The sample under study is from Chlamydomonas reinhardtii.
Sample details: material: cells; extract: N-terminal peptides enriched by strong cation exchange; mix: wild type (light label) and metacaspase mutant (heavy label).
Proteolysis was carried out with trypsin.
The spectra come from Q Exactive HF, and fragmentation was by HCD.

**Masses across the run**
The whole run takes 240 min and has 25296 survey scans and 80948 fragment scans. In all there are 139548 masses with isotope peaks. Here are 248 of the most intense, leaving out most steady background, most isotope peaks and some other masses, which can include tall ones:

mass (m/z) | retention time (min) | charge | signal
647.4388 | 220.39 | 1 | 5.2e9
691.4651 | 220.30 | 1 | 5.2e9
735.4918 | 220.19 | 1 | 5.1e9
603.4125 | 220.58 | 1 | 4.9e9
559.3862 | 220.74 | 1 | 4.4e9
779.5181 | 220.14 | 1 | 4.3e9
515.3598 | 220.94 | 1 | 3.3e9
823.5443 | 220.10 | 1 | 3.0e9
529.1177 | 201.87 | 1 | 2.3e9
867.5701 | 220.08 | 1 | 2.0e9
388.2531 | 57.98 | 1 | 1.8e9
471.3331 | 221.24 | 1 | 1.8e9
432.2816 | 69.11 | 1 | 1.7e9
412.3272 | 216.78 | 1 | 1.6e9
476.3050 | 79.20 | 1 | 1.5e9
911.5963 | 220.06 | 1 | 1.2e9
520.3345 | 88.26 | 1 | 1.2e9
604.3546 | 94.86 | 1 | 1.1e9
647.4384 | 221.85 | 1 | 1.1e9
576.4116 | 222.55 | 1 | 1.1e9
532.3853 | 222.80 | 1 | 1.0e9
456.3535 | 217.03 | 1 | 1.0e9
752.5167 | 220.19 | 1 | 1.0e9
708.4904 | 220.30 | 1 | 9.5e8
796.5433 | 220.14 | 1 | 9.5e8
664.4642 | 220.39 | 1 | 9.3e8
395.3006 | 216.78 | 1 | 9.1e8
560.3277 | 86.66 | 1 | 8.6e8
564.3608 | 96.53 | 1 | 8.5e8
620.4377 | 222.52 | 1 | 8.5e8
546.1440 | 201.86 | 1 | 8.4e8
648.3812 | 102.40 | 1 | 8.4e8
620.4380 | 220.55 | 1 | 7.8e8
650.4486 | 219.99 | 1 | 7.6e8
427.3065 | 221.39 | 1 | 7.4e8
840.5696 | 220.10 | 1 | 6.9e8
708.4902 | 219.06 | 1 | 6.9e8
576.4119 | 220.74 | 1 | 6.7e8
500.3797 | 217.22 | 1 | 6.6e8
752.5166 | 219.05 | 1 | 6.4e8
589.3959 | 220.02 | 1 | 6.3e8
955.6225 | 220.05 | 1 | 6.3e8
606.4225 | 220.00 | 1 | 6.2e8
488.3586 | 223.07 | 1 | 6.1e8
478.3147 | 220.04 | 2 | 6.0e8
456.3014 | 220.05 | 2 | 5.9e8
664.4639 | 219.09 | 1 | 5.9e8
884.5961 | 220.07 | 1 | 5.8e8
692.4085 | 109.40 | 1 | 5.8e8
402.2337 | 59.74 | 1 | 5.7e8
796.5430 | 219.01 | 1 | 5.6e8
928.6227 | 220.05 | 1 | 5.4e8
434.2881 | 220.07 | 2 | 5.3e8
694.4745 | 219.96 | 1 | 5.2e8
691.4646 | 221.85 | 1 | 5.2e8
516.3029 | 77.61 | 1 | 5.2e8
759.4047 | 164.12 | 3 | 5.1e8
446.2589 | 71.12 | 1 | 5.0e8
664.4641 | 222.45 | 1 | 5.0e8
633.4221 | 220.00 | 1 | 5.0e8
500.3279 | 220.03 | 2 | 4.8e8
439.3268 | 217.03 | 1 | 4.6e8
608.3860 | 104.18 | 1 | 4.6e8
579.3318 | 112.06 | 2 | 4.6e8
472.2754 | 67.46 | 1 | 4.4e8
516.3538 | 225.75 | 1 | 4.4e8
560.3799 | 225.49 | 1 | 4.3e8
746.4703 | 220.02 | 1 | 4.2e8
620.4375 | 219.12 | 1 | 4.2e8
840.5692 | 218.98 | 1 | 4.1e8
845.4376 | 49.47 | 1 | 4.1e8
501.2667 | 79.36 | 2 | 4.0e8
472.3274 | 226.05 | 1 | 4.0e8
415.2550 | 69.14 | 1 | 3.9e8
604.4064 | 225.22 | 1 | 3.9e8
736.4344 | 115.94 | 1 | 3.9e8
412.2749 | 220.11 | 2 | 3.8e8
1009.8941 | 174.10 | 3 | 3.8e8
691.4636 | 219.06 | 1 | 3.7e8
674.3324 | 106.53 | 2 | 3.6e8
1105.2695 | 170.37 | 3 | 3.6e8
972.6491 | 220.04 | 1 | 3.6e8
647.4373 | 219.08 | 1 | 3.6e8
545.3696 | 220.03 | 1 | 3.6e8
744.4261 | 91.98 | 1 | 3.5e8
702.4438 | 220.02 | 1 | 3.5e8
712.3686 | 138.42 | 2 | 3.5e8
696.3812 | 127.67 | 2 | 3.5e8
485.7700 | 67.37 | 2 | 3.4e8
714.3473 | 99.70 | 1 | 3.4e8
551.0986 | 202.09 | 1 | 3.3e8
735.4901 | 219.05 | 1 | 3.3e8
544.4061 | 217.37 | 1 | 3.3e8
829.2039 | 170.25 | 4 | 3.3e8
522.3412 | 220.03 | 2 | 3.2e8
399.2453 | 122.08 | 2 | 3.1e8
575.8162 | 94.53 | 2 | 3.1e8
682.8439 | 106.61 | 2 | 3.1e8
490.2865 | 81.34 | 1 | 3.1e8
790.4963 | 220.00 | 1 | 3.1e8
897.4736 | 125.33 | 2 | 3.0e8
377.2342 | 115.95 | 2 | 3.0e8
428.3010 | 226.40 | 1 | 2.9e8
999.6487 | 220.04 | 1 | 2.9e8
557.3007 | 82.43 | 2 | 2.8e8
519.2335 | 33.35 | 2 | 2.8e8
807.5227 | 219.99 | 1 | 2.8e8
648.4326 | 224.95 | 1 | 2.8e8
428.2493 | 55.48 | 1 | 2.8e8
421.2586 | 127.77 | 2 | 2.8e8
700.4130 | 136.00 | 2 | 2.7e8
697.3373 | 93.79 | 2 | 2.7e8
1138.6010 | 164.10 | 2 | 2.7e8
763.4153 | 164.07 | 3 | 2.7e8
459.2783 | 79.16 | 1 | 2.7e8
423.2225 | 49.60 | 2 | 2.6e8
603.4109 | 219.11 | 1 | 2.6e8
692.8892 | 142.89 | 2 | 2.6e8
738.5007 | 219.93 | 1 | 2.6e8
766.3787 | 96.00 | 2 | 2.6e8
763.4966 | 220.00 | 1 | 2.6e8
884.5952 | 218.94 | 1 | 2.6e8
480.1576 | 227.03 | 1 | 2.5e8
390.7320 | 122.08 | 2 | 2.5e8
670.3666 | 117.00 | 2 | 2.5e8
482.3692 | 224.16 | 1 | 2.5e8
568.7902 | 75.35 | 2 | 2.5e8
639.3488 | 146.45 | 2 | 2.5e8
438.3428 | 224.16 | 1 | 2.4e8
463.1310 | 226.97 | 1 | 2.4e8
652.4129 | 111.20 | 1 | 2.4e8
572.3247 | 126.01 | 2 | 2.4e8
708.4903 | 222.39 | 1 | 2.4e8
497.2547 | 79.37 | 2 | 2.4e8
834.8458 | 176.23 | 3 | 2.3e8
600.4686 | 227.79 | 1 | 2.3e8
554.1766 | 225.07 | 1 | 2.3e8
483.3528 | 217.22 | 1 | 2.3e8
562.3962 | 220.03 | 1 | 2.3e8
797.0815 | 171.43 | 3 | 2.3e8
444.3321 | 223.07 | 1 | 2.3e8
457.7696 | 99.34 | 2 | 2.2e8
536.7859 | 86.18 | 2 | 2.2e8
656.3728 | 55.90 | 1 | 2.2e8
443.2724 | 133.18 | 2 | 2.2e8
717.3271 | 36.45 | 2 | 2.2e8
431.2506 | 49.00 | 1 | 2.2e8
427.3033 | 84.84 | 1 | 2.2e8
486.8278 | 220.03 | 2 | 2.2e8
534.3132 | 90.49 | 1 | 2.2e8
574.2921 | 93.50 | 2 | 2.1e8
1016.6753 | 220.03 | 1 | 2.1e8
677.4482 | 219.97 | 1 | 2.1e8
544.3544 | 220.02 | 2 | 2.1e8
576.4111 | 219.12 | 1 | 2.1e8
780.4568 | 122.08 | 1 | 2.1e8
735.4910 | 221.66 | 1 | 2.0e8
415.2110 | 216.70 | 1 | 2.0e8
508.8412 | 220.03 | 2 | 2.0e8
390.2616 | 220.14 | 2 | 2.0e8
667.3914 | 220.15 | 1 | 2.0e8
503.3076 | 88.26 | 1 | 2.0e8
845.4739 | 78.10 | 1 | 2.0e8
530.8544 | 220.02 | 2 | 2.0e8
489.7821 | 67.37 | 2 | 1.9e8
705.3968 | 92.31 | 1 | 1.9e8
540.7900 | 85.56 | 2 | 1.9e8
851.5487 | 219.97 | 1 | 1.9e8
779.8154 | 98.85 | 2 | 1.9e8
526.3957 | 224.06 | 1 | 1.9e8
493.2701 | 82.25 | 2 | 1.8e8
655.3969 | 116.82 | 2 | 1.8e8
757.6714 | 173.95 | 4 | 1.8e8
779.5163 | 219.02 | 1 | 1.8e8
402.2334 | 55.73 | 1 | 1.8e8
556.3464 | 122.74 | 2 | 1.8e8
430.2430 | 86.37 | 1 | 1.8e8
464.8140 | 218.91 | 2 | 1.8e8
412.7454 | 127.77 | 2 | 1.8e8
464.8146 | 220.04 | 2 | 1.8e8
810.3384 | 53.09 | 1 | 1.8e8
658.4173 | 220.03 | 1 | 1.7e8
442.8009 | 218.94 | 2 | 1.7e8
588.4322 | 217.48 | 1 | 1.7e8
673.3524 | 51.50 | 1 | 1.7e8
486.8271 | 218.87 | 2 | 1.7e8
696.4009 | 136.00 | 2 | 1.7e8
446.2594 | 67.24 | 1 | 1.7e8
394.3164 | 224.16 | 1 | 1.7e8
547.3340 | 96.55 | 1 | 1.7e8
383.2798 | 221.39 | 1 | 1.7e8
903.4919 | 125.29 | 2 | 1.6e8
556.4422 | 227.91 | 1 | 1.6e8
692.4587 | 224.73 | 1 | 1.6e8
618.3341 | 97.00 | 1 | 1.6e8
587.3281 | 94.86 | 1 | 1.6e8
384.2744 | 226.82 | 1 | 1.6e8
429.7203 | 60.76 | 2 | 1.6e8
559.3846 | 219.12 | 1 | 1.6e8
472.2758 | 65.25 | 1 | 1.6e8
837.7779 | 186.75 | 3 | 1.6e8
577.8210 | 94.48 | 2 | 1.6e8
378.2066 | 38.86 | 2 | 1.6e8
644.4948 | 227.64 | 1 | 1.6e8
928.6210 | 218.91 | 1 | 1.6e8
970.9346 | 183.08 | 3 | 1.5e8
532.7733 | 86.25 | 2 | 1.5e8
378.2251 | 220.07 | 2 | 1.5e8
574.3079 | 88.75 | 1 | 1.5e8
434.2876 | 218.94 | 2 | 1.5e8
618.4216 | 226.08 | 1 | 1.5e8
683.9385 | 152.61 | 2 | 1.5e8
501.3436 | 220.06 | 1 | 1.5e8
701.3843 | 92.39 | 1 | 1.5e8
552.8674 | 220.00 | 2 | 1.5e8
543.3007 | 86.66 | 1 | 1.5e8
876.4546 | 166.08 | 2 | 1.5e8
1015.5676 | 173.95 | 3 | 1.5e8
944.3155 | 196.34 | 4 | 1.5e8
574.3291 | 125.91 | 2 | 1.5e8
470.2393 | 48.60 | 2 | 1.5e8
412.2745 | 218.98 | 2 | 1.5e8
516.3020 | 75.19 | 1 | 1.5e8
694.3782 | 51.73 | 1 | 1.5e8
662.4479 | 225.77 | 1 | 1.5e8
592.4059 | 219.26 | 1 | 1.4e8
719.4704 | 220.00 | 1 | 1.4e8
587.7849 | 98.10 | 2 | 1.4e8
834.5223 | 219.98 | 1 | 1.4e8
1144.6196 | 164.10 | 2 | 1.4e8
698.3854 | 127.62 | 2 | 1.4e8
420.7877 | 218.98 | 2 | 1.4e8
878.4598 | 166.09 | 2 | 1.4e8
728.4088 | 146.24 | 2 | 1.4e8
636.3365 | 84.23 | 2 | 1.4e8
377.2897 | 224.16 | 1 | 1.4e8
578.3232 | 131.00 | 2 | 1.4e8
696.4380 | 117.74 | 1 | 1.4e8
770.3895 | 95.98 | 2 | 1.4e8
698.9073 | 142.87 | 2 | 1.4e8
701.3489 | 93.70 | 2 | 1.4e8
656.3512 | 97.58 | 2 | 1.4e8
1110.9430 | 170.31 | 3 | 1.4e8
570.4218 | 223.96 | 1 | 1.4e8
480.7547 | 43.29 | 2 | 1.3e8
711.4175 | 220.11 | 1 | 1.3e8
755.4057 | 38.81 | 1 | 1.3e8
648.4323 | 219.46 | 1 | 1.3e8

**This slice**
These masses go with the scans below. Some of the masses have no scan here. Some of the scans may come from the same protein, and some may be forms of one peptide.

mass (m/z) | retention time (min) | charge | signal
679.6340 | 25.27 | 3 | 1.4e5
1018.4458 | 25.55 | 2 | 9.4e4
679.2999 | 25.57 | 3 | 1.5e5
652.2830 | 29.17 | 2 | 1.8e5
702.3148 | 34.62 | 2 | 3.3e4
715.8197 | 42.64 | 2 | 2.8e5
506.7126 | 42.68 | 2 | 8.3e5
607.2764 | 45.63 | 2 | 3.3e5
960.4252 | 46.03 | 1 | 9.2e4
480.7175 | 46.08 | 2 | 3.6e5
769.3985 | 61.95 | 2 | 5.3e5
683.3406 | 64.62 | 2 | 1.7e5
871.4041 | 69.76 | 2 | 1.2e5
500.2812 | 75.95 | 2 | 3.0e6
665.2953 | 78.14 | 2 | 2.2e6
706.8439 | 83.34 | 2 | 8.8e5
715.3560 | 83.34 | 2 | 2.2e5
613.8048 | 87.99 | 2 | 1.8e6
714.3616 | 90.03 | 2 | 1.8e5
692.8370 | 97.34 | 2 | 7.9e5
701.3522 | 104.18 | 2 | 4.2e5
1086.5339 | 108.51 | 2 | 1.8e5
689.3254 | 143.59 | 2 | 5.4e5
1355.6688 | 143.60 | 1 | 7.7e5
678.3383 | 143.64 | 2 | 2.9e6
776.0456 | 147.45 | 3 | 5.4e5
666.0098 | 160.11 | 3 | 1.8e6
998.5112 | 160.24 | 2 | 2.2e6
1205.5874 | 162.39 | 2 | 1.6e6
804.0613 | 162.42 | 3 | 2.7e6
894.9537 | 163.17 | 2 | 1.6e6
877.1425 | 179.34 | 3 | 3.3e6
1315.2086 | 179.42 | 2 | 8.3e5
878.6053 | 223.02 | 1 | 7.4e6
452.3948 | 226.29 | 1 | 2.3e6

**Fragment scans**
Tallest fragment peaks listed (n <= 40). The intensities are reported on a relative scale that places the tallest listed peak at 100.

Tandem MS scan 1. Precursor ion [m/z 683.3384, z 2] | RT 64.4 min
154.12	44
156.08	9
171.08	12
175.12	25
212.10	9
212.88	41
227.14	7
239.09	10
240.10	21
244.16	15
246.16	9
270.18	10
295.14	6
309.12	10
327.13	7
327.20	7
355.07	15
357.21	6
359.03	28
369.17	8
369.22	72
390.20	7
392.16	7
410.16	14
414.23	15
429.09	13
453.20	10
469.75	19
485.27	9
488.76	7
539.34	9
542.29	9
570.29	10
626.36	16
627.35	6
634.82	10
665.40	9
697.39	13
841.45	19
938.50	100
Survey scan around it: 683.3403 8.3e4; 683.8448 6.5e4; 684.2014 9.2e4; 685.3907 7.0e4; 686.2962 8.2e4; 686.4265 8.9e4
Annotated peaks: 938.50: y(10); 369.22: y(3); 175.12: y(1); 240.10: b(2); 841.45: y(9); 469.75: y(10)++; 626.36: y(6); 410.16: b(4)-H2O; 697.39: y(7); 309.12: b(3)-H2O; 212.10: a(2); 327.13: b(3)
Suggested sequence: (-17.03)-QQSTPGSASGLPPR
Conf.: 99%

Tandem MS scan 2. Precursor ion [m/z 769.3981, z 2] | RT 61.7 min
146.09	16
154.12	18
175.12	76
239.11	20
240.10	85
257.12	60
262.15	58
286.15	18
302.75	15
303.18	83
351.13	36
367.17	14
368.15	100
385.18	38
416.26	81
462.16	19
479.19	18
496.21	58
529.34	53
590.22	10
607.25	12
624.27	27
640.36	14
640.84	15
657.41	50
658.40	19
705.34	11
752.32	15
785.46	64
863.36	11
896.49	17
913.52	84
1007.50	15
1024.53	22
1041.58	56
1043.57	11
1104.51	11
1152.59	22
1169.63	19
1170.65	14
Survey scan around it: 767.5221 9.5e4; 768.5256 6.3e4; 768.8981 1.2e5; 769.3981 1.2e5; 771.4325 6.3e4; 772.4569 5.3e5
Annotated peaks: 368.15: b(3); 913.52: y(8); 175.12: y(1); 496.21: b(4); 1041.58: y(9); 624.27: b(5); 239.11: b(2); 1169.63: y(10); 479.19: b(4)-NH3; 896.49: y(8)-NH3; 640.84: y(11)-H2O++; 607.25: b(5)-NH3
Suggested sequence: HTEQQLRAAQQAR picked at isotope +1
Conf.: 55%

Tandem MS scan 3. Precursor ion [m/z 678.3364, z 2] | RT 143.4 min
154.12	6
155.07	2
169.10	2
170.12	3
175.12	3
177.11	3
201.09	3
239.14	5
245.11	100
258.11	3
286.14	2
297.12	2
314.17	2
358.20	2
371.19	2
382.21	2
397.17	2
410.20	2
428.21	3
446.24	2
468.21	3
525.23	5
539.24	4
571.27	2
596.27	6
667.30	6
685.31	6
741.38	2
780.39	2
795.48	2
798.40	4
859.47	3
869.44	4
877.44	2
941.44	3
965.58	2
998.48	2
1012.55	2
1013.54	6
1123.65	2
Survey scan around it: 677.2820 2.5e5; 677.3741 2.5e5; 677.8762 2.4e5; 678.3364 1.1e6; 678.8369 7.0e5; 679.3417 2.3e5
Annotated peaks: 245.11: y(2); 667.30: b(7)-H2O; 596.27: b(6)-H2O; 685.31: b(7); 525.23: b(5)-H2O; 798.40: b(8); 869.44: b(9); 201.09: internal AE; 428.21: b(4); 258.11: b(2); 410.20: b(4)-H2O; 780.39: b(8)-H2O; 998.48: b(10); 358.20: y(3); 297.12: b(3)-H2O; 371.19: internal LDAA; 314.17: internal LAE; 286.14: internal GLD
Suggested sequence: EQGLDAALAEIPE
Conf.: 99%

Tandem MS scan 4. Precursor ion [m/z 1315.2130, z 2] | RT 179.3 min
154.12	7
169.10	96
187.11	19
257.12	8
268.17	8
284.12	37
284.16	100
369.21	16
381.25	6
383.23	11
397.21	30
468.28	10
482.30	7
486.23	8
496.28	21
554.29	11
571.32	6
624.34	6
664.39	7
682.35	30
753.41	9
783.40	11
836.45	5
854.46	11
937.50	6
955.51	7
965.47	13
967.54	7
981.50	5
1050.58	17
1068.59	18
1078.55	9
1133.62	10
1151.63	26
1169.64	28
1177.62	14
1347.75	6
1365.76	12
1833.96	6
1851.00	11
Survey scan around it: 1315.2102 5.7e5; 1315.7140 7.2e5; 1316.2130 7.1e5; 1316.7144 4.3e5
Annotated peaks: 284.16: y(3); 169.10: y(2)-H2O; 284.12: internal PAD; 397.21: internal PADL; 682.35: internal PVTQQQ; 1169.64: b(12); 1151.63: b(12)-H2O; 496.28: internal PADLV; 187.11: y(2); 1068.59: b(11); 1050.58: b(11)-H2O; 369.21: b(4); 1365.76: b(14); 1851.00: b(18); 554.29: internal PVTQQ; 854.46: b(9); 383.23: y(4); 468.28: internal PGLLS; 257.12: internal QQ; 486.23: internal TQQQ; 268.17: internal PGL; 482.30: b(5); 955.51: b(10); 937.50: b(10)-H2O; 1833.96: b(18)-NH3; 381.25: internal PGLL; 1347.75: b(14)-H2O; 836.45: b(9)-H2O
Suggested sequence: TPGLLSLGDTLTPVTQQQPADLVPAP
Conf.: 90%

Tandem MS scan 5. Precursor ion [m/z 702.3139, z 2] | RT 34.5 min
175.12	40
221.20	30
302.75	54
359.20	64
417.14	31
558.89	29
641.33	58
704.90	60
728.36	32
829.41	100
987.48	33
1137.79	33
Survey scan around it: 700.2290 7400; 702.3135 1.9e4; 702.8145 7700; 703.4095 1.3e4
Annotated peaks: 829.41: y(9); 359.20: y(3); 641.33: y(7); 175.12: y(1); 987.48: y(11); 728.36: y(8); 417.14: b(4)
Suggested sequence: (-17.03)-QASM(+15.99)SATSGPGAPSR
Conf.: 90%

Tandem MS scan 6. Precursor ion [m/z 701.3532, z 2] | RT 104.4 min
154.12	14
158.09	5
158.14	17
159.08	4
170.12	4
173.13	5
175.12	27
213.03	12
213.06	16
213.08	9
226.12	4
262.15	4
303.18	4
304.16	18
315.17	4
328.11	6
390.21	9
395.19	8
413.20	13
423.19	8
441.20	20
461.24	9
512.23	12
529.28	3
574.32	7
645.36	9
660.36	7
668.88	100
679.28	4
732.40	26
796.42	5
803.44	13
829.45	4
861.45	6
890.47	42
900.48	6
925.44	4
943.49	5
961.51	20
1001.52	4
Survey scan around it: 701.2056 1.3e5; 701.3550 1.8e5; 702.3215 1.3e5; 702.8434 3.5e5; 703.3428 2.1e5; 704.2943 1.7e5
Annotated peaks: 890.47: y(10); 175.12: y(1); 732.40: y(8); 961.51: y(11); 441.20: b(4); 803.44: y(9); 413.20: a(4); 512.23: b(5); 390.21: y(4); 461.24: y(5); 645.36: y(7); 423.19: b(4)-H2O; 574.32: y(6); 328.11: b(3); 943.49: y(11)-H2O; 158.09: y(1)-NH3; 262.15: y(2); 159.08: internal AS; 529.28: y(12)-NH3++
Suggested sequence: (-17.03)-QESLASASALAGASR
Conf.: 99%

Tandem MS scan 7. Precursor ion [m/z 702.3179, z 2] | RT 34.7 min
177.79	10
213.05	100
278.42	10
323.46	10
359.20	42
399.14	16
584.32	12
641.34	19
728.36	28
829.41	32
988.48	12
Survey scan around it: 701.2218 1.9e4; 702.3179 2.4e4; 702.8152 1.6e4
Same precursor as scan 5 and at about the same time. The peaks in common include that scan's y(3), y(7), y(8) and y(9).
Annotated peaks: 359.20: y(3); 829.41: y(9); 728.36: y(8); 641.34: y(7); 399.14: b(4)-H2O; 584.32: y(6)
Suggested sequence: (-17.03)-QASM(+15.99)SATSGPGAPSR
Conf.: 90%

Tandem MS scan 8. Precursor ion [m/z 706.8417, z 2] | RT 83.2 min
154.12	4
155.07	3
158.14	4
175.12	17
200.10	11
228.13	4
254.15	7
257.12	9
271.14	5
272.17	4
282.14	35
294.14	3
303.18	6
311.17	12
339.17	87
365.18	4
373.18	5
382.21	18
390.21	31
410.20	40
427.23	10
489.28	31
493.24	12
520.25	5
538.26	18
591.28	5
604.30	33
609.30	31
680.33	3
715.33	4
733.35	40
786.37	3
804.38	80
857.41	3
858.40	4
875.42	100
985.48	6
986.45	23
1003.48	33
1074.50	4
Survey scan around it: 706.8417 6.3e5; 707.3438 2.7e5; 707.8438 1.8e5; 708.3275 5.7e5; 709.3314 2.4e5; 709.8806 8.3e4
Annotated peaks: 875.42: y(8); 339.17: b(4); 804.38: y(7); 410.20: b(5); 733.35: y(6); 282.14: b(3); 604.30: y(5); 1003.48: y(9); 489.28: y(4); 609.30: b(7); 390.21: y(3); 986.45: y(9)-NH3; 382.21: a(5); 538.26: b(6); 175.12: y(1); 311.17: a(4); 493.24: y(9)-H2O++; 200.10: internal AQ; 257.12: internal GAQ; 254.15: a(3); 303.18: y(2); 520.25: b(6)-H2O; 271.14: internal AQA; 373.18: y(3)-NH3; 591.28: b(7)-H2O; 858.40: y(8)-NH3; 715.33: y(6)-H2O; 228.13: internal GLG; 680.33: b(8); 857.41: y(8)-H2O; 786.37: y(7)-H2O
Suggested sequence: (-17.03)-QGLGAQAAEDVSQR
Conf.: 99%

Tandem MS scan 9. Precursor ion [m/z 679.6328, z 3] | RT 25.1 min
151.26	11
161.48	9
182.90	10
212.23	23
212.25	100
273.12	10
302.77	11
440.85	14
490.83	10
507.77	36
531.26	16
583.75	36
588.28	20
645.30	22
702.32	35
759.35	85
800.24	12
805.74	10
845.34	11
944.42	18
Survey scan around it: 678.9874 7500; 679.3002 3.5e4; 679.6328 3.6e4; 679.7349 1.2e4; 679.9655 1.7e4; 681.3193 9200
Annotated peaks: 759.35: y(10); 702.32: y(9); 645.30: y(8); 588.28: y(7); 944.42: y(13); 531.26: y(6); 845.34: b(9)-H2O; 273.12: internal ASGG
Suggested sequence: EAANAAM(+15.99)STAASGGAGGGGGGGANR picked at isotope +1
Conf.: 85%

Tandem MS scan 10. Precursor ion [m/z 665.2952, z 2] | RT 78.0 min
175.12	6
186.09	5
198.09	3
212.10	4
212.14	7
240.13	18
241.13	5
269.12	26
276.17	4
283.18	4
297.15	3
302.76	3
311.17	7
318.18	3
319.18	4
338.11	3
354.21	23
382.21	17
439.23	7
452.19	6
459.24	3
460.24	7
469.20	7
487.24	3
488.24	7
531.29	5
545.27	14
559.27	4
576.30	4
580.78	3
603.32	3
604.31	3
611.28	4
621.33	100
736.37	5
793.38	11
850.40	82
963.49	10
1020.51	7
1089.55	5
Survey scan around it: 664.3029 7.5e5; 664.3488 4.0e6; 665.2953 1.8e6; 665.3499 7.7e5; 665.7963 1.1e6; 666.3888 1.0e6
Annotated peaks: 621.33: y(5); 850.40: y(8); 269.12: b(4)-H3PO4; 382.21: b(5)-H3PO4; 545.27: y(11)-H3PO4++; 793.38: y(7); 963.49: y(9); 1020.51: y(10); 439.23: b(6)-H3PO4; 175.12: y(1); 736.37: y(6); 611.28: b(8)-H3PO4; 212.10: b(3)-H3PO4; 276.17: y(2); 338.11: internal S(+79.97)GL; 603.32: y(5)-H2O; 604.31: y(5)-NH3; 580.78: y(12)-H3PO4++
Suggested sequence: AAS(+79.97)GLGGDPTFTR
Conf.: 99%

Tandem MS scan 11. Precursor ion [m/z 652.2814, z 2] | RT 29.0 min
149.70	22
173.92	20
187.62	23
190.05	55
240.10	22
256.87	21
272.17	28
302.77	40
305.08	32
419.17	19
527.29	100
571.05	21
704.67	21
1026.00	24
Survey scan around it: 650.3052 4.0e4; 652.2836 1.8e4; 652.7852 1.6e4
Annotated peaks: 527.29: y(5); 190.05: b(1); 305.08: b(2); 272.17: y(2)
Suggested sequence: (+42.01)-M(+15.99)DSEQQPASPR
Conf.: 90%

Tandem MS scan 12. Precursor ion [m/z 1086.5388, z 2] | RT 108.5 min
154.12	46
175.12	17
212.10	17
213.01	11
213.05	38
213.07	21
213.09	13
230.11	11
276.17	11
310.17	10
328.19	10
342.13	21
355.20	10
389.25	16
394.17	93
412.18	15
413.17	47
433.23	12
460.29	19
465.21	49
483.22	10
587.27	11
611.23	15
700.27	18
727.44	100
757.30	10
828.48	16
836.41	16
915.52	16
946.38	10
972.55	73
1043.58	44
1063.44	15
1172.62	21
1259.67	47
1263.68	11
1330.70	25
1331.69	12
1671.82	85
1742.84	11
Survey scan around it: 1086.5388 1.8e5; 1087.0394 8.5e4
Annotated peaks: 727.44: y(7); 1671.82: y(17); 972.55: y(10); 413.17: internal APDE; 1259.67: y(13); 1043.58: y(11); 1330.70: y(14); 1172.62: y(12); 342.13: internal PDE; 460.29: y(4); 175.12: y(1); 212.10: internal AGT-H2O; 828.48: y(8); 836.41: y(17)++; 915.52: y(9); 389.25: y(3); 412.18: b(5)-NH3; 213.09: internal PD; 230.11: internal AGT; 276.17: y(2); 1742.84: y(18); 483.22: b(6)-NH3
Suggested sequence: QAAGTAPDEASEAGSTPGLALTR picked at isotope +1
Conf.: 85%
Runners-up: Q(+0.98)AAGTAPDEASEAGSTPGLALTR [10%]

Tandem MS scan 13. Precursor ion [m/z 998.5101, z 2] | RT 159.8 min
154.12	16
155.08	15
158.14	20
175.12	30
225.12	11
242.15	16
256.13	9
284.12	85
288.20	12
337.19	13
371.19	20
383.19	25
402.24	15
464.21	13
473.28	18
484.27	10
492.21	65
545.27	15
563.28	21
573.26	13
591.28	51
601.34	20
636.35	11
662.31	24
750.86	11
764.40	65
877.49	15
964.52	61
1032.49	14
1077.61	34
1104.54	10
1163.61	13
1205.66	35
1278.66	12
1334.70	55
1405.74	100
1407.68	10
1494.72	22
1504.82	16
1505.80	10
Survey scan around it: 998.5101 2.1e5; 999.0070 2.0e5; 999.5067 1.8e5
Annotated peaks: 1405.74: y(12); 284.12: internal GPE; 492.21: b(5); 764.40: y(6); 964.52: y(8); 1334.70: y(11); 591.28: b(6); 1205.66: y(10); 1077.61: y(9); 175.12: y(1); 383.19: internal GPEV; 662.31: b(7); 563.28: a(6); 601.34: y(5); 371.19: internal EQL; 473.28: y(4); 242.15: internal QL; 1504.82: y(13); 877.49: y(7); 155.08: internal PG; 402.24: y(3); 1032.49: b(10); 573.26: b(6)-H2O; 464.21: a(5); 288.20: y(2)
Suggested sequence: (-17.03)-QPGPEVAEQLSIYQANLR
Conf.: 99%

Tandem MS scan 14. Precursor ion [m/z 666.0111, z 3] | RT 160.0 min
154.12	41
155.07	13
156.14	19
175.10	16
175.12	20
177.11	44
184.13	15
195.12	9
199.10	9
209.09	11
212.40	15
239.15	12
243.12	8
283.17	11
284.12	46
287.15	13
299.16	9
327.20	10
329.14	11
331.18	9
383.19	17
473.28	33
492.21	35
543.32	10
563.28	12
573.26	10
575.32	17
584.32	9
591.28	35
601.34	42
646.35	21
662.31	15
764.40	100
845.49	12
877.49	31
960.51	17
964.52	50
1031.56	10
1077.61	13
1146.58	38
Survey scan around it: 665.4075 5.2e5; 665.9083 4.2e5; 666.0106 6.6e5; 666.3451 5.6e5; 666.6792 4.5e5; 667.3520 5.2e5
The same neutral mass as scan 13, in a different charge state and at about the same time. The peaks in common include scan 13's b(7), y(1), y(4), y(5), y(6), y(7), y(8) and y(9).
Annotated peaks: 764.40: y(6); 964.52: y(8); 284.12: internal GPE; 601.34: y(5); 591.28: b(6); 492.21: b(5); 473.28: y(4); 877.49: y(7); 175.12: y(1); 383.19: internal GPEV; 662.31: b(7); 1077.61: y(9); 563.28: a(6); 209.09: b(2); 329.14: internal AEQ; 573.26: b(6)-H2O; 584.32: y(5)-NH3
Suggested sequence: (-17.03)-QPGPEVAEQLSIYQANLR
Conf.: 99%

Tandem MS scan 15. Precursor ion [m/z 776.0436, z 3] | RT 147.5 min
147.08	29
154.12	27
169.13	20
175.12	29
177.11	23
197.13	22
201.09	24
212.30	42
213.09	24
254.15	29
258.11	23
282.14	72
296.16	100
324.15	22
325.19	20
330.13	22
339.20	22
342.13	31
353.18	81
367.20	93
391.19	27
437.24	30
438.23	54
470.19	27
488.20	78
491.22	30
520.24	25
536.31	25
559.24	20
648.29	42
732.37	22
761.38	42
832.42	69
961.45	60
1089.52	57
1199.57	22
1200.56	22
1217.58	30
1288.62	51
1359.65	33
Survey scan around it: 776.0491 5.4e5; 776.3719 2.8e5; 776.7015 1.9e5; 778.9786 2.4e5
Annotated peaks: 296.16: b(3); 367.20: b(4); 832.42: y(7); 961.45: y(8); 1089.52: y(9); 438.23: b(5); 1288.62: y(11); 761.38: y(6); 648.29: y(5); 1359.65: y(12); 1217.58: y(10); 175.12: y(1); 391.19: y(3); 520.24: y(4); 201.09: internal AE; 258.11: internal QE; 1200.56: y(10)-NH3; 330.13: internal AEE; 1199.57: y(10)-H2O; 339.20: a(4)
Suggested sequence: (-17.03)-QALAAEEASLAAQQEALQESER
Conf.: 99%

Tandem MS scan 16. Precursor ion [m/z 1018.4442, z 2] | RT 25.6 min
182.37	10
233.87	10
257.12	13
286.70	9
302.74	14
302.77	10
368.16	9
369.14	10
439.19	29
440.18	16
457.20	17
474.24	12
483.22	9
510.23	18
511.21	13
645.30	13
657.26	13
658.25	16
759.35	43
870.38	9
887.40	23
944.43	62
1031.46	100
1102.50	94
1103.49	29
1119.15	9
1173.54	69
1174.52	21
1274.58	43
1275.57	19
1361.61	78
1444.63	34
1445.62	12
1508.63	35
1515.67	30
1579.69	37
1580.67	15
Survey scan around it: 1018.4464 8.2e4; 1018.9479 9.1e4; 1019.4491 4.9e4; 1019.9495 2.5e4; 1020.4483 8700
Annotated peaks: 1031.46: y(14); 1102.50: y(15); 1361.61: y(18); 1173.54: y(16); 944.43: y(13); 759.35: y(10); 1274.58: y(17); 1579.69: y(20); 439.19: b(5)-H2O; 887.40: y(12); 510.23: b(6)-H2O; 457.20: b(5); 440.18: b(5)-NH3; 658.25: b(7)-NH3; 257.12: internal AAN; 511.21: b(6)-NH3; 474.24: y(5); 369.14: b(4)-NH3; 368.16: b(4)-H2O; 870.38: y(12)-NH3
Suggested sequence: EAANAAM(+15.99)STAASGGAGGGGGGGANR
Conf.: 99%

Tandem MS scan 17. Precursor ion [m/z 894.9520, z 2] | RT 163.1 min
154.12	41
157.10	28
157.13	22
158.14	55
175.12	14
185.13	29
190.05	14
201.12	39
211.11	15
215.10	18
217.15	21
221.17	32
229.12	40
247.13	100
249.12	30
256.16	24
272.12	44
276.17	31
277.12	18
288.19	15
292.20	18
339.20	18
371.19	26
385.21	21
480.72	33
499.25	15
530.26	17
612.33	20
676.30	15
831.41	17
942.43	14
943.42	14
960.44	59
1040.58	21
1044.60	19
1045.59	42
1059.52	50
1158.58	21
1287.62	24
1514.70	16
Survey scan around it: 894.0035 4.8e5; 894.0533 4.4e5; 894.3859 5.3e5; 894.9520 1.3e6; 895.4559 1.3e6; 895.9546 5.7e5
Annotated peaks: 247.13: y(2); 960.44: b(10); 1059.52: b(11); 272.12: internal GVD; 229.12: y(2)-H2O; 201.12: internal LS; 185.13: b(2); 157.10: internal VG; 371.19: internal VGVD; 1287.62: b(13); 256.16: b(3); 157.13: a(2); 1158.58: b(12); 385.21: y(4)-H2O; 612.33: b(7); 215.10: internal VD; 499.25: b(6); 942.43: b(10)-H2O; 943.42: b(10)-NH3
Suggested sequence: ALAGADLSNM(+15.99)VVEVGVDL
Conf.: 99%

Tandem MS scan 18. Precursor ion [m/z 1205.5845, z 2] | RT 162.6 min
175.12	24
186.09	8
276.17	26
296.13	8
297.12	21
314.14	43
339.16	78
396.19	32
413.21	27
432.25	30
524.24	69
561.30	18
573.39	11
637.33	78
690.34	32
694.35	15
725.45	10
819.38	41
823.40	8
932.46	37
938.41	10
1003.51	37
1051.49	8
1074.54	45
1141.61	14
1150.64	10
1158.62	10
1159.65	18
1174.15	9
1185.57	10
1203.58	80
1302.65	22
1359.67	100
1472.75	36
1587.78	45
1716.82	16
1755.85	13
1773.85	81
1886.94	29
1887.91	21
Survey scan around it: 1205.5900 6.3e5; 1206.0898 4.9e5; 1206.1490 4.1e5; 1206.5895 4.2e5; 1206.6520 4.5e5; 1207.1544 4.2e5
Annotated peaks: 1359.67: y(13); 1773.85: y(17); 1203.58: y(11); 339.16: b(3); 637.33: b(6); 524.24: b(5); 1074.54: y(10); 1587.78: y(15); 314.14: internal QGQ; 819.38: y(7); 1003.51: y(9); 932.46: y(8); 1472.75: y(14); 396.19: b(4); 690.34: y(6); 432.25: y(4); 1886.94: y(18); 413.21: internal VQGQ; 276.17: y(2); 175.12: y(1); 1302.65: y(12); 561.30: y(5); 1716.82: y(16); 694.35: b(7); 938.41: b(9); 1185.57: y(11)-H2O; 823.40: b(8); 1051.49: b(10); 186.09: internal QG
Suggested sequence: (-17.03)-QVQGQLGEDLGVEAALEEEGVTR
Conf.: 99%

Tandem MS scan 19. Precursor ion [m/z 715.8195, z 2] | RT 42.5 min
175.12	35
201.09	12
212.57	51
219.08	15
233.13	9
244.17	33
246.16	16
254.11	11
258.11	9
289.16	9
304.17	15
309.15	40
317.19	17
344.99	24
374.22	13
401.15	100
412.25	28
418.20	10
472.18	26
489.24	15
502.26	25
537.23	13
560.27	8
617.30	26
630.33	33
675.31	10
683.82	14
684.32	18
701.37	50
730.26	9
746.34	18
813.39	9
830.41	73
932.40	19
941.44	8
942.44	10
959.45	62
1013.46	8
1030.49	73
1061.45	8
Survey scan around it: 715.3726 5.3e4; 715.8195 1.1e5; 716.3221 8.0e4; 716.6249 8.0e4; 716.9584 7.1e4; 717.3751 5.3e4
Annotated peaks: 401.15: b(4); 1030.49: y(9); 830.41: y(7); 959.45: y(8); 701.37: y(6); 175.12: y(1); 630.33: y(5); 472.18: b(5); 684.32: p-CH4SO++ isotope; 246.16: y(2); 219.08: internal AM(+15.99); 683.82: p-CH4SO++; 374.22: y(3); 201.09: internal AE; 254.11: b(3); 813.39: y(7)-NH3; 1013.46: y(9)-NH3; 941.44: y(8)-H2O
Suggested sequence: (-17.03)-QAAM(+15.99)AEEAQQQAR
Conf.: 99%

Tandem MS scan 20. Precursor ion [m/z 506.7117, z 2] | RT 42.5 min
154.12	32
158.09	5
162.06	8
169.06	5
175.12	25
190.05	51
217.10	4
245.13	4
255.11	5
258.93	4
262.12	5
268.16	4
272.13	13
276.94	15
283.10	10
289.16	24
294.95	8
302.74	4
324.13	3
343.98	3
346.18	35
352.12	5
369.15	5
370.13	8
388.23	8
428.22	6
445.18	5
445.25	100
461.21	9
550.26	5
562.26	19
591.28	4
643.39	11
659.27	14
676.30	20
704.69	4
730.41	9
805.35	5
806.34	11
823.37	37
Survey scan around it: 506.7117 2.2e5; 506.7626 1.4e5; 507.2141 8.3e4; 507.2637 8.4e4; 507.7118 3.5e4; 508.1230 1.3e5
Annotated peaks: 190.05: b(1); 823.37: y(7); 346.18: y(3); 175.12: y(1); 289.16: y(2); 676.30: y(6); 562.26: y(5); 659.27: y(6)-NH3; 272.13: y(2)-NH3; 806.34: y(7)-NH3; 461.21: y(4); 162.06: a(1); 158.09: y(1)-NH3; 262.12: internal FN; 805.35: y(7)-H2O
Suggested sequence: (+42.01)-M(+15.99)FNTDGNR
Conf.: 99%

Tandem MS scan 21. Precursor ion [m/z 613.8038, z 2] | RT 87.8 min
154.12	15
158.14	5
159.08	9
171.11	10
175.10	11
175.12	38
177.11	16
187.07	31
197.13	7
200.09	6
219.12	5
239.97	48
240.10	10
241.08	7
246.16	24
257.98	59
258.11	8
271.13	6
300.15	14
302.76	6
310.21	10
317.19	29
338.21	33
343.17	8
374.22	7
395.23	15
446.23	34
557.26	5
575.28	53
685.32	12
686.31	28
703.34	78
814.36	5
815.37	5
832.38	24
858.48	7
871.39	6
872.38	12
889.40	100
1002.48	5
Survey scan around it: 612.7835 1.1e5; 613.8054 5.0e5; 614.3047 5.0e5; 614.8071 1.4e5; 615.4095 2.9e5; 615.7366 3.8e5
Annotated peaks: 889.40: y(8); 703.34: y(6); 575.28: y(5); 175.12: y(1); 446.23: y(4); 338.21: b(3); 187.07: internal GE; 317.19: y(3); 686.31: y(6)-NH3; 246.16: y(2); 832.38: y(7); 395.23: b(4); 300.15: internal LGE; 872.38: y(8)-NH3; 685.32: y(6)-H2O; 310.21: a(3); 171.11: internal LG; 240.10: internal EQ-H2O; 159.08: internal GE-CO; 258.11: internal EQ; 343.17: y(6)-H2O++; 197.13: a(2); 871.39: y(8)-H2O; 557.26: y(5)-H2O; 815.37: y(7)-H2O isotope; 814.36: y(7)-H2O; 1002.48: y(9)
Suggested sequence: (-17.03)-QLLGEQEEAAR
Conf.: 99%

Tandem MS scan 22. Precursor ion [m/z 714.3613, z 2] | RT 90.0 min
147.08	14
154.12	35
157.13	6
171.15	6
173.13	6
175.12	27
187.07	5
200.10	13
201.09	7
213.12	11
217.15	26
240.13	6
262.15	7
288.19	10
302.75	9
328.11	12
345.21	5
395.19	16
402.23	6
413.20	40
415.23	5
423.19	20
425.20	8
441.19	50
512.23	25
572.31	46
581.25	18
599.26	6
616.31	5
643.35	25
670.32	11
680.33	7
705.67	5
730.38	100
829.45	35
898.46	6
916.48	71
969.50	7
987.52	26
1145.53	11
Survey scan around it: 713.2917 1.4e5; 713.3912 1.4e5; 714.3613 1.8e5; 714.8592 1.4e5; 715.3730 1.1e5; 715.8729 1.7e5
Annotated peaks: 730.38: y(8); 916.48: y(10); 441.19: b(4); 572.31: y(6); 413.20: a(4); 829.45: y(9); 175.12: y(1); 987.52: y(11); 512.23: b(5); 643.35: y(7); 423.19: b(4)-H2O; 581.25: b(6)-H2O; 328.11: b(3); 262.15: y(2); 680.33: b(7)-H2O; 969.50: y(11)-H2O; 240.13: internal APA; 599.26: b(6); 415.23: y(9)++
Suggested sequence: (-17.03)-QESLASVSAPAAASR
Conf.: 99%

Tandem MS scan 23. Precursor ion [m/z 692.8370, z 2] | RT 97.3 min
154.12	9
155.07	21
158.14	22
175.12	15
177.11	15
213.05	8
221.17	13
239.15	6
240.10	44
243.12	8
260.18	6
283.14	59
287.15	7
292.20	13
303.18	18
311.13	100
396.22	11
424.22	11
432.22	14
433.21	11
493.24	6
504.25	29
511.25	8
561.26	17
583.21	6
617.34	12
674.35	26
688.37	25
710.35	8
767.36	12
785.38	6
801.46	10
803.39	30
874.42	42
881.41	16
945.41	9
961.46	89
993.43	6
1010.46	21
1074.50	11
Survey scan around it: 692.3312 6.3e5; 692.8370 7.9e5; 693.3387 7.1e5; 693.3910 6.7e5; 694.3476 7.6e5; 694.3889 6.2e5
Annotated peaks: 311.13: b(3); 961.46: y(8); 283.14: a(3); 240.10: b(2); 874.42: y(7); 803.39: y(6); 674.35: y(5); 303.18: y(2); 561.26: y(4); 175.12: y(1); 432.22: y(3); 424.22: b(4); 396.22: a(4); 511.25: b(5); 493.24: b(5)-H2O; 785.38: y(6)-H2O
Suggested sequence: (-17.03)-QQALSAELEEQR
Conf.: 99%

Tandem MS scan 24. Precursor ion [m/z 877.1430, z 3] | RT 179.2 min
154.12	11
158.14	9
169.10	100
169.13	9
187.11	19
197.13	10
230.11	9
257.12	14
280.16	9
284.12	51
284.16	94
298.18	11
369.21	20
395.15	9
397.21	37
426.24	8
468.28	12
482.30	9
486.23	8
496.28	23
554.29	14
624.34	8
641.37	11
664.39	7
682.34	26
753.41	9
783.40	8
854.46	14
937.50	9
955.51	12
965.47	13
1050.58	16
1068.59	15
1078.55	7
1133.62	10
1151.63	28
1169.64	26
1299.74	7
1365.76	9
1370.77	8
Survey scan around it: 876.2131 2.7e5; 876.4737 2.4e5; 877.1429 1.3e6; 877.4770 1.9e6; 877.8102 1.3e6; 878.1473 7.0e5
Same neutral mass as scan 4, at another charge and at about the same time. Shared peaks include that scan's b(5), b(9), b(10), b(11), b(12), b(14), y(2) and y(3).
Annotated peaks: 169.10: y(2)-H2O; 284.16: y(3); 284.12: internal PAD; 397.21: internal PADL; 1151.63: b(12)-H2O; 1169.64: b(12); 496.28: internal PADLV; 369.21: b(4); 187.11: y(2); 1050.58: b(11)-H2O; 1068.59: b(11); 554.29: internal PVTQQ; 854.46: b(9); 955.51: b(10); 468.28: internal PGLLS; 298.18: internal TPV; 280.16: internal TPV-H2O; 1365.76: b(14); 937.50: b(10)-H2O; 482.30: b(5); 426.24: internal PVTQ; 486.23: internal TQQQ
Suggested sequence: TPGLLSLGDTLTPVTQQQPADLVPAP
Conf.: 90%

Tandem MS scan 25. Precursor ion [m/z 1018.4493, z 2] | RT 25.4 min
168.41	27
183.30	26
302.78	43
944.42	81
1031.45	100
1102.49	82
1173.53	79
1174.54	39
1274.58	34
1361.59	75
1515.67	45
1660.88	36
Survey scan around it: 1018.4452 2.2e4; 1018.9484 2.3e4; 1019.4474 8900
Same precursor as scan 16 and at about the same time. Recurring here: that scan's y(13), y(14), y(15), y(16), y(17) and y(18).
Annotated peaks: 1031.45: y(14); 1102.49: y(15); 944.42: y(13); 1173.53: y(16); 1361.59: y(18); 1274.58: y(17)
Suggested sequence: EAANAAM(+15.99)STAASGGAGGGGGGGANR
Conf.: 90%

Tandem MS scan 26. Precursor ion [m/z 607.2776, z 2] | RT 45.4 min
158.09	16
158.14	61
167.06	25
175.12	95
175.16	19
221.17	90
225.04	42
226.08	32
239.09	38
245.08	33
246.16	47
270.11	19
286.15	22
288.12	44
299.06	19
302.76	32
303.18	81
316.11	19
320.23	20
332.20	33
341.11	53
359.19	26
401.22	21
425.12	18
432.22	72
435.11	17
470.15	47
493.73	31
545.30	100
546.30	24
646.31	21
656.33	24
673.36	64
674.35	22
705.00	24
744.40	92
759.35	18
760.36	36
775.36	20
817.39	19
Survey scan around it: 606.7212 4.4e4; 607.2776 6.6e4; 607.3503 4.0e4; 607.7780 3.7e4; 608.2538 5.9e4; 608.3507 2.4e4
Annotated peaks: 545.30: y(4); 175.12: y(1); 744.40: y(6); 303.18: y(2); 432.22: y(3); 673.36: y(5); 341.11: b(3); 470.15: b(4); 245.08: internal DE; 226.08: b(2); 656.33: y(5)-NH3; 286.15: y(2)-NH3; 316.11: internal DEA; 158.09: y(1)-NH3
Suggested sequence: (-17.03)-QNDEAQLEQR
Conf.: 99%

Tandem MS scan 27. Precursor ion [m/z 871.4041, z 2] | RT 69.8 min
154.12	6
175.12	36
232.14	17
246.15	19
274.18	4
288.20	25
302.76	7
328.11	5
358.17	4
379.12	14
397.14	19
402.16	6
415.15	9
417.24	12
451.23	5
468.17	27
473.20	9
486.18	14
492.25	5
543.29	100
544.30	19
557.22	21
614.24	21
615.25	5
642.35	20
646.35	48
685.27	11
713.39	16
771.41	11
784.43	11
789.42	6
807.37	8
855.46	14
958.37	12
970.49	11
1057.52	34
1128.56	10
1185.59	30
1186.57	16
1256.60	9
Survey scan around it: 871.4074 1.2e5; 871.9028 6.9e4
Annotated peaks: 543.29: y(5); 175.12: y(1); 1057.52: y(11); 1185.59: y(13); 468.17: b(5)-H2O; 614.24: b(7); 557.22: b(6); 642.35: y(6); 246.15: y(2); 397.14: b(4)-H2O; 713.39: y(7); 486.18: b(5); 855.46: y(9); 958.37: b(11); 685.27: b(8); 970.49: y(10); 784.43: y(8); 1128.56: y(12); 1256.60: y(14); 415.15: b(4); 807.37: y(18)-NH3++; 328.11: b(3); 358.17: y(3)-NH3
Suggested sequence: (-17.03)-QESSAAGASDAAAVPAEAR
Conf.: 99%

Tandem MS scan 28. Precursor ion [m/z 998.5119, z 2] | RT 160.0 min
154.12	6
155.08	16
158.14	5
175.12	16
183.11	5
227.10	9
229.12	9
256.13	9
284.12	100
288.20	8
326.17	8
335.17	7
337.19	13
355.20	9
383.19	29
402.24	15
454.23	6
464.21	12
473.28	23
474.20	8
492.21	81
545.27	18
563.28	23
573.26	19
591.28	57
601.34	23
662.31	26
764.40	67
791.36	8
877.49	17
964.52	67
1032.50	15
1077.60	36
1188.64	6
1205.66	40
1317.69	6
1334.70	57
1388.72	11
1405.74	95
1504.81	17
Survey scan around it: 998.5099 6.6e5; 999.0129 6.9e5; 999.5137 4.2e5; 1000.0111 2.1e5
The same neutral mass as scan 14, at another charge and at about the same time. The peaks in common include scan 14's b(7), y(1), y(4), y(5), y(6), y(7), y(8) and y(9).
Annotated peaks: 284.12: internal GPE; 1405.74: y(12); 492.21: b(5); 764.40: y(6); 964.52: y(8); 591.28: b(6); 1334.70: y(11); 1205.66: y(10); 1077.60: y(9); 383.19: internal GPEV; 662.31: b(7); 601.34: y(5); 563.28: a(6); 473.28: y(4); 573.26: b(6)-H2O; 1504.81: y(13); 877.49: y(7); 175.12: y(1); 155.08: internal PG; 1032.50: b(10); 402.24: y(3); 464.21: a(5); 1388.72: y(12)-NH3; 227.10: internal PE; 229.12: internal EV; 288.20: y(2); 791.36: b(8); 474.20: b(5)-H2O; 326.17: internal PEV; 1317.69: y(11)-NH3; 1188.64: y(10)-NH3
Suggested sequence: (-17.03)-QPGPEVAEQLSIYQANLR
Conf.: 99%

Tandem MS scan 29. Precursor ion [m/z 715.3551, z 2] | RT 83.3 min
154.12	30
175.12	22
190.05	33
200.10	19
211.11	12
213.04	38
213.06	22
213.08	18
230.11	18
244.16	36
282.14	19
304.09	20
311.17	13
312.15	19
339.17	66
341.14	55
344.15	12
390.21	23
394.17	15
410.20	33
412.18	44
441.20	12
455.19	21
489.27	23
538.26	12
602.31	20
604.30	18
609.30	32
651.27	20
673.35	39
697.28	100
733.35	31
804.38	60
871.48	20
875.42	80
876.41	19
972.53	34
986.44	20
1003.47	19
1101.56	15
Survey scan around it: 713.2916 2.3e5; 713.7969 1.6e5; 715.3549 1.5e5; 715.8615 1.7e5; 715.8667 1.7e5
Compared with scan 8, the neutral mass is about 17.03 Da heavier. Shared peaks include that scan's y(1), y(3), y(4), y(5), y(6), y(7), y(8) and y(9).
Annotated peaks: 875.42: y(8); 339.17: b(4)-NH3; 804.38: y(7); 410.20: b(5)-NH3; 609.30: b(7)-NH3; 733.35: y(6); 489.27: y(4); 390.21: y(3); 175.12: y(1); 986.44: y(9)-NH3; 1003.47: y(9); 282.14: b(3)-NH3; 604.30: y(5); 538.26: b(6)-NH3
Suggested sequence: QGLGAQAAEDVSQR
Conf.: 99%

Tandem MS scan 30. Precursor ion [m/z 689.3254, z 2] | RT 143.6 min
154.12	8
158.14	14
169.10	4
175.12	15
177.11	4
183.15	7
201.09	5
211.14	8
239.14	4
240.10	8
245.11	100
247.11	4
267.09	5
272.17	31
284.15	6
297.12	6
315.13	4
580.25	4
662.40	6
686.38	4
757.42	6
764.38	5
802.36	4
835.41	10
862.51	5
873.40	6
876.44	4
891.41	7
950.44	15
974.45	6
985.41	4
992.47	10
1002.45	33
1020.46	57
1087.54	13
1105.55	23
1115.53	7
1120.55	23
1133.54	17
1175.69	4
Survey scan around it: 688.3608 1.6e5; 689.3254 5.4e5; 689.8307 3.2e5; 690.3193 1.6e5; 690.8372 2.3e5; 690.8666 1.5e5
Annotated peaks: 245.11: y(2); 1020.46: b(10); 1002.45: b(10)-H2O; 1120.55: y(11); 1105.55: a(11); 1133.54: b(11); 950.44: y(9); 835.41: y(8); 992.47: a(10); 240.10: b(2)-H2O; 211.14: internal IP; 1115.53: b(11)-H2O; 183.15: internal IP-CO; 297.12: b(3)-H2O; 764.38: y(7); 580.25: y(5); 315.13: b(3)
Suggested sequence: EQGLDAALAEIPE, carrying a sodium ion in place of a proton (+21.982 Da) at an undetermined site
Conf.: 90%

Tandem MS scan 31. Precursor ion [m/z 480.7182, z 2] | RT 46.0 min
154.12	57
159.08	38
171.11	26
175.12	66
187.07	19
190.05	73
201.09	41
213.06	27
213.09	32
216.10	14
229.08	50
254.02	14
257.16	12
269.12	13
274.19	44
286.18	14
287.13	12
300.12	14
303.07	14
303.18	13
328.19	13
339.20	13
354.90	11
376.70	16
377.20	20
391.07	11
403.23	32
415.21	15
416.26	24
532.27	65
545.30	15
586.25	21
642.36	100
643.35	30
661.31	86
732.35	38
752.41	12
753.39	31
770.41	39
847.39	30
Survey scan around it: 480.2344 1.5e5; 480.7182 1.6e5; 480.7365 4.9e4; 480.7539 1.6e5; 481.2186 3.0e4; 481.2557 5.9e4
Annotated peaks: 661.31: y(5); 175.12: y(1); 532.27: y(4); 229.08: b(2); 274.19: y(2); 201.09: a(2); 732.35: y(6); 403.23: y(3); 300.12: b(3); 257.16: y(2)-NH3
Suggested sequence: (+42.01)-ADAEEEVR
Conf.: 99%

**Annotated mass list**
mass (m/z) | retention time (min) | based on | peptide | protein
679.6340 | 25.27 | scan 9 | EAANAAM(+15.99)STAASGGAGGGGGGGANR picked at isotope +1 | Ppc2
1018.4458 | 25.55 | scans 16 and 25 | EAANAAM(+15.99)STAASGGAGGGGGGGANR | Ppc2
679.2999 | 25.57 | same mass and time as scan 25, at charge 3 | EAANAAM(+15.99)STAASGGAGGGGGGGANR | Ppc2
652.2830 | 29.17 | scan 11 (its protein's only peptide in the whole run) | (+42.01)-M(+15.99)DSEQQPASPR | Response regulatory domain-containing protein (A0A2K3DAV8) (rests on one peptide)
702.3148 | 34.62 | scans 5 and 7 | (-17.03)-QASM(+15.99)SATSGPGAPSR | Uncharacterized protein (A0A2K3CUY1)
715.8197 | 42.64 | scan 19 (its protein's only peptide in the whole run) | (-17.03)-QAAM(+15.99)AEEAQQQAR | Uncharacterized protein (A0A2K3DPT2) (rests on one peptide)
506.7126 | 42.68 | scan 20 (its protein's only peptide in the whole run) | (+42.01)-M(+15.99)FNTDGNR | Uncharacterized protein (A0A2K3E4Q8) (rests on one peptide)
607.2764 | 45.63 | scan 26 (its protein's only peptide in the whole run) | (-17.03)-QNDEAQLEQR | CCD97-like C-terminal domain-containing protein (A0A2K3DX04) (rests on one peptide)
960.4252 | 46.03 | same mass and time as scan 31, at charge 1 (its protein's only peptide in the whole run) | (+42.01)-ADAEEEVR | RNA helicase (A0A2K3D6S9) (rests on one peptide)
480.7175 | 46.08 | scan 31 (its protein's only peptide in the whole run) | (+42.01)-ADAEEEVR | RNA helicase (A0A2K3D6S9) (rests on one peptide)
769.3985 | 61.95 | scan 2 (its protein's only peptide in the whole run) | HTEQQLRAAQQAR picked at isotope +1 (uncertain) | Uncharacterized protein (A0A2K3DPT2), if the peptide is right (rests on one peptide)
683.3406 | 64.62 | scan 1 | (-17.03)-QQSTPGSASGLPPR | CCDC81 HU domain-containing protein (A0A2K3DWI7)
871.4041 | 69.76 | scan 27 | (-17.03)-QESSAAGASDAAAVPAEAR | Uncharacterized protein (A0A2K3CUY1)
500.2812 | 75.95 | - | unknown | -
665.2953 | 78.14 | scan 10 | AAS(+79.97)GLGGDPTFTR | Ppc2
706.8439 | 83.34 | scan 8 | (-17.03)-QGLGAQAAEDVSQR | Uncharacterized protein (A0A2K3CR91)
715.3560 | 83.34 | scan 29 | QGLGAQAAEDVSQR | Uncharacterized protein (A0A2K3CR91)
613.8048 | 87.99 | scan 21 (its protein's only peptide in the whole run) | (-17.03)-QLLGEQEEAAR | Polyglutamine-binding protein 1 (A0A2K3D4K7) (rests on one peptide)
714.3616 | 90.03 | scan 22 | (-17.03)-QESLASVSAPAAASR | Uncharacterized protein (A0A2K3CUY1)
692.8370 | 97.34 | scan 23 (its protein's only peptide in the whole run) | (-17.03)-QQALSAELEEQR | CBM20 domain-containing protein (A0A2K3DEH1) (rests on one peptide)
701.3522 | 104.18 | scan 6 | (-17.03)-QESLASASALAGASR | Uncharacterized protein (A0A2K3CUY1)
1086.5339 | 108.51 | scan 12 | QAAGTAPDEASEAGSTPGLALTR picked at isotope +1 | Uncharacterized protein (A0A2K3CR91)
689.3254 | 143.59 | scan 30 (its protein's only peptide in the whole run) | EQGLDAALAEIPE with a sodium ion in place of a proton (+21.982 Da); the site is not settled | DOMON domain-containing protein (A0A2K3DNU6) (rests on one peptide)
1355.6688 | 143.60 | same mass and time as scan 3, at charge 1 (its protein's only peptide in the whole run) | EQGLDAALAEIPE | DOMON domain-containing protein (A0A2K3DNU6) (rests on one peptide)
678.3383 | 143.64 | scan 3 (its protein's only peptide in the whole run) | EQGLDAALAEIPE | DOMON domain-containing protein (A0A2K3DNU6) (rests on one peptide)
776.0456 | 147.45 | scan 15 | (-17.03)-QALAAEEASLAAQQEALQESER | Uncharacterized protein (A0A2K3CR91)
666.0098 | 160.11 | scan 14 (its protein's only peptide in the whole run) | (-17.03)-QPGPEVAEQLSIYQANLR | CFAP58 (rests on one peptide)
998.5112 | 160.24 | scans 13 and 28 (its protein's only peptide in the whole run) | (-17.03)-QPGPEVAEQLSIYQANLR | CFAP58 (rests on one peptide)
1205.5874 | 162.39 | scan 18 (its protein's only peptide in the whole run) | (-17.03)-QVQGQLGEDLGVEAALEEEGVTR | Glycoside hydrolase (A0A2K3DX29) (rests on one peptide)
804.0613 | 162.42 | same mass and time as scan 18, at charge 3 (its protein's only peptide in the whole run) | (-17.03)-QVQGQLGEDLGVEAALEEEGVTR | Glycoside hydrolase (A0A2K3DX29) (rests on one peptide)
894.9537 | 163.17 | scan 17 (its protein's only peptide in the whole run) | ALAGADLSNM(+15.99)VVEVGVDL | EF-hand domain-containing protein (A8JHJ4) (rests on one peptide)
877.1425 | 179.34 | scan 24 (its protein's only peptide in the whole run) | TPGLLSLGDTLTPVTQQQPADLVPAP | ARC (rests on one peptide)
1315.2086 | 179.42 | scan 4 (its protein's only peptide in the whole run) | TPGLLSLGDTLTPVTQQQPADLVPAP | ARC (rests on one peptide)
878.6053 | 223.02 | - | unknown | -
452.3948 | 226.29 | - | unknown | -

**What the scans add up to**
- Scans 5, 6, 7, 22 and 27: 4 peptides of Uncharacterized protein (CHLRE_16g682850v5, A0A2K3CUY1). These scans cover residues 531-545, 561-575, 666-680 and 714-732 of its 864 residues.
- Scans 8, 12, 15 and 29: 3 peptides of Uncharacterized protein (CHLRE_17g734350v5, A0A2K3CR91). These scans cover residues 415-428, 1135-1156 and 1424-1446 of its 1694 residues.
- Scans 9, 10, 16 and 25: 2 peptides of Phosphoenolpyruvate carboxylase 2 (Ppc2, Q6R2V6). These scans cover residues 553-590 of its 1221 residues.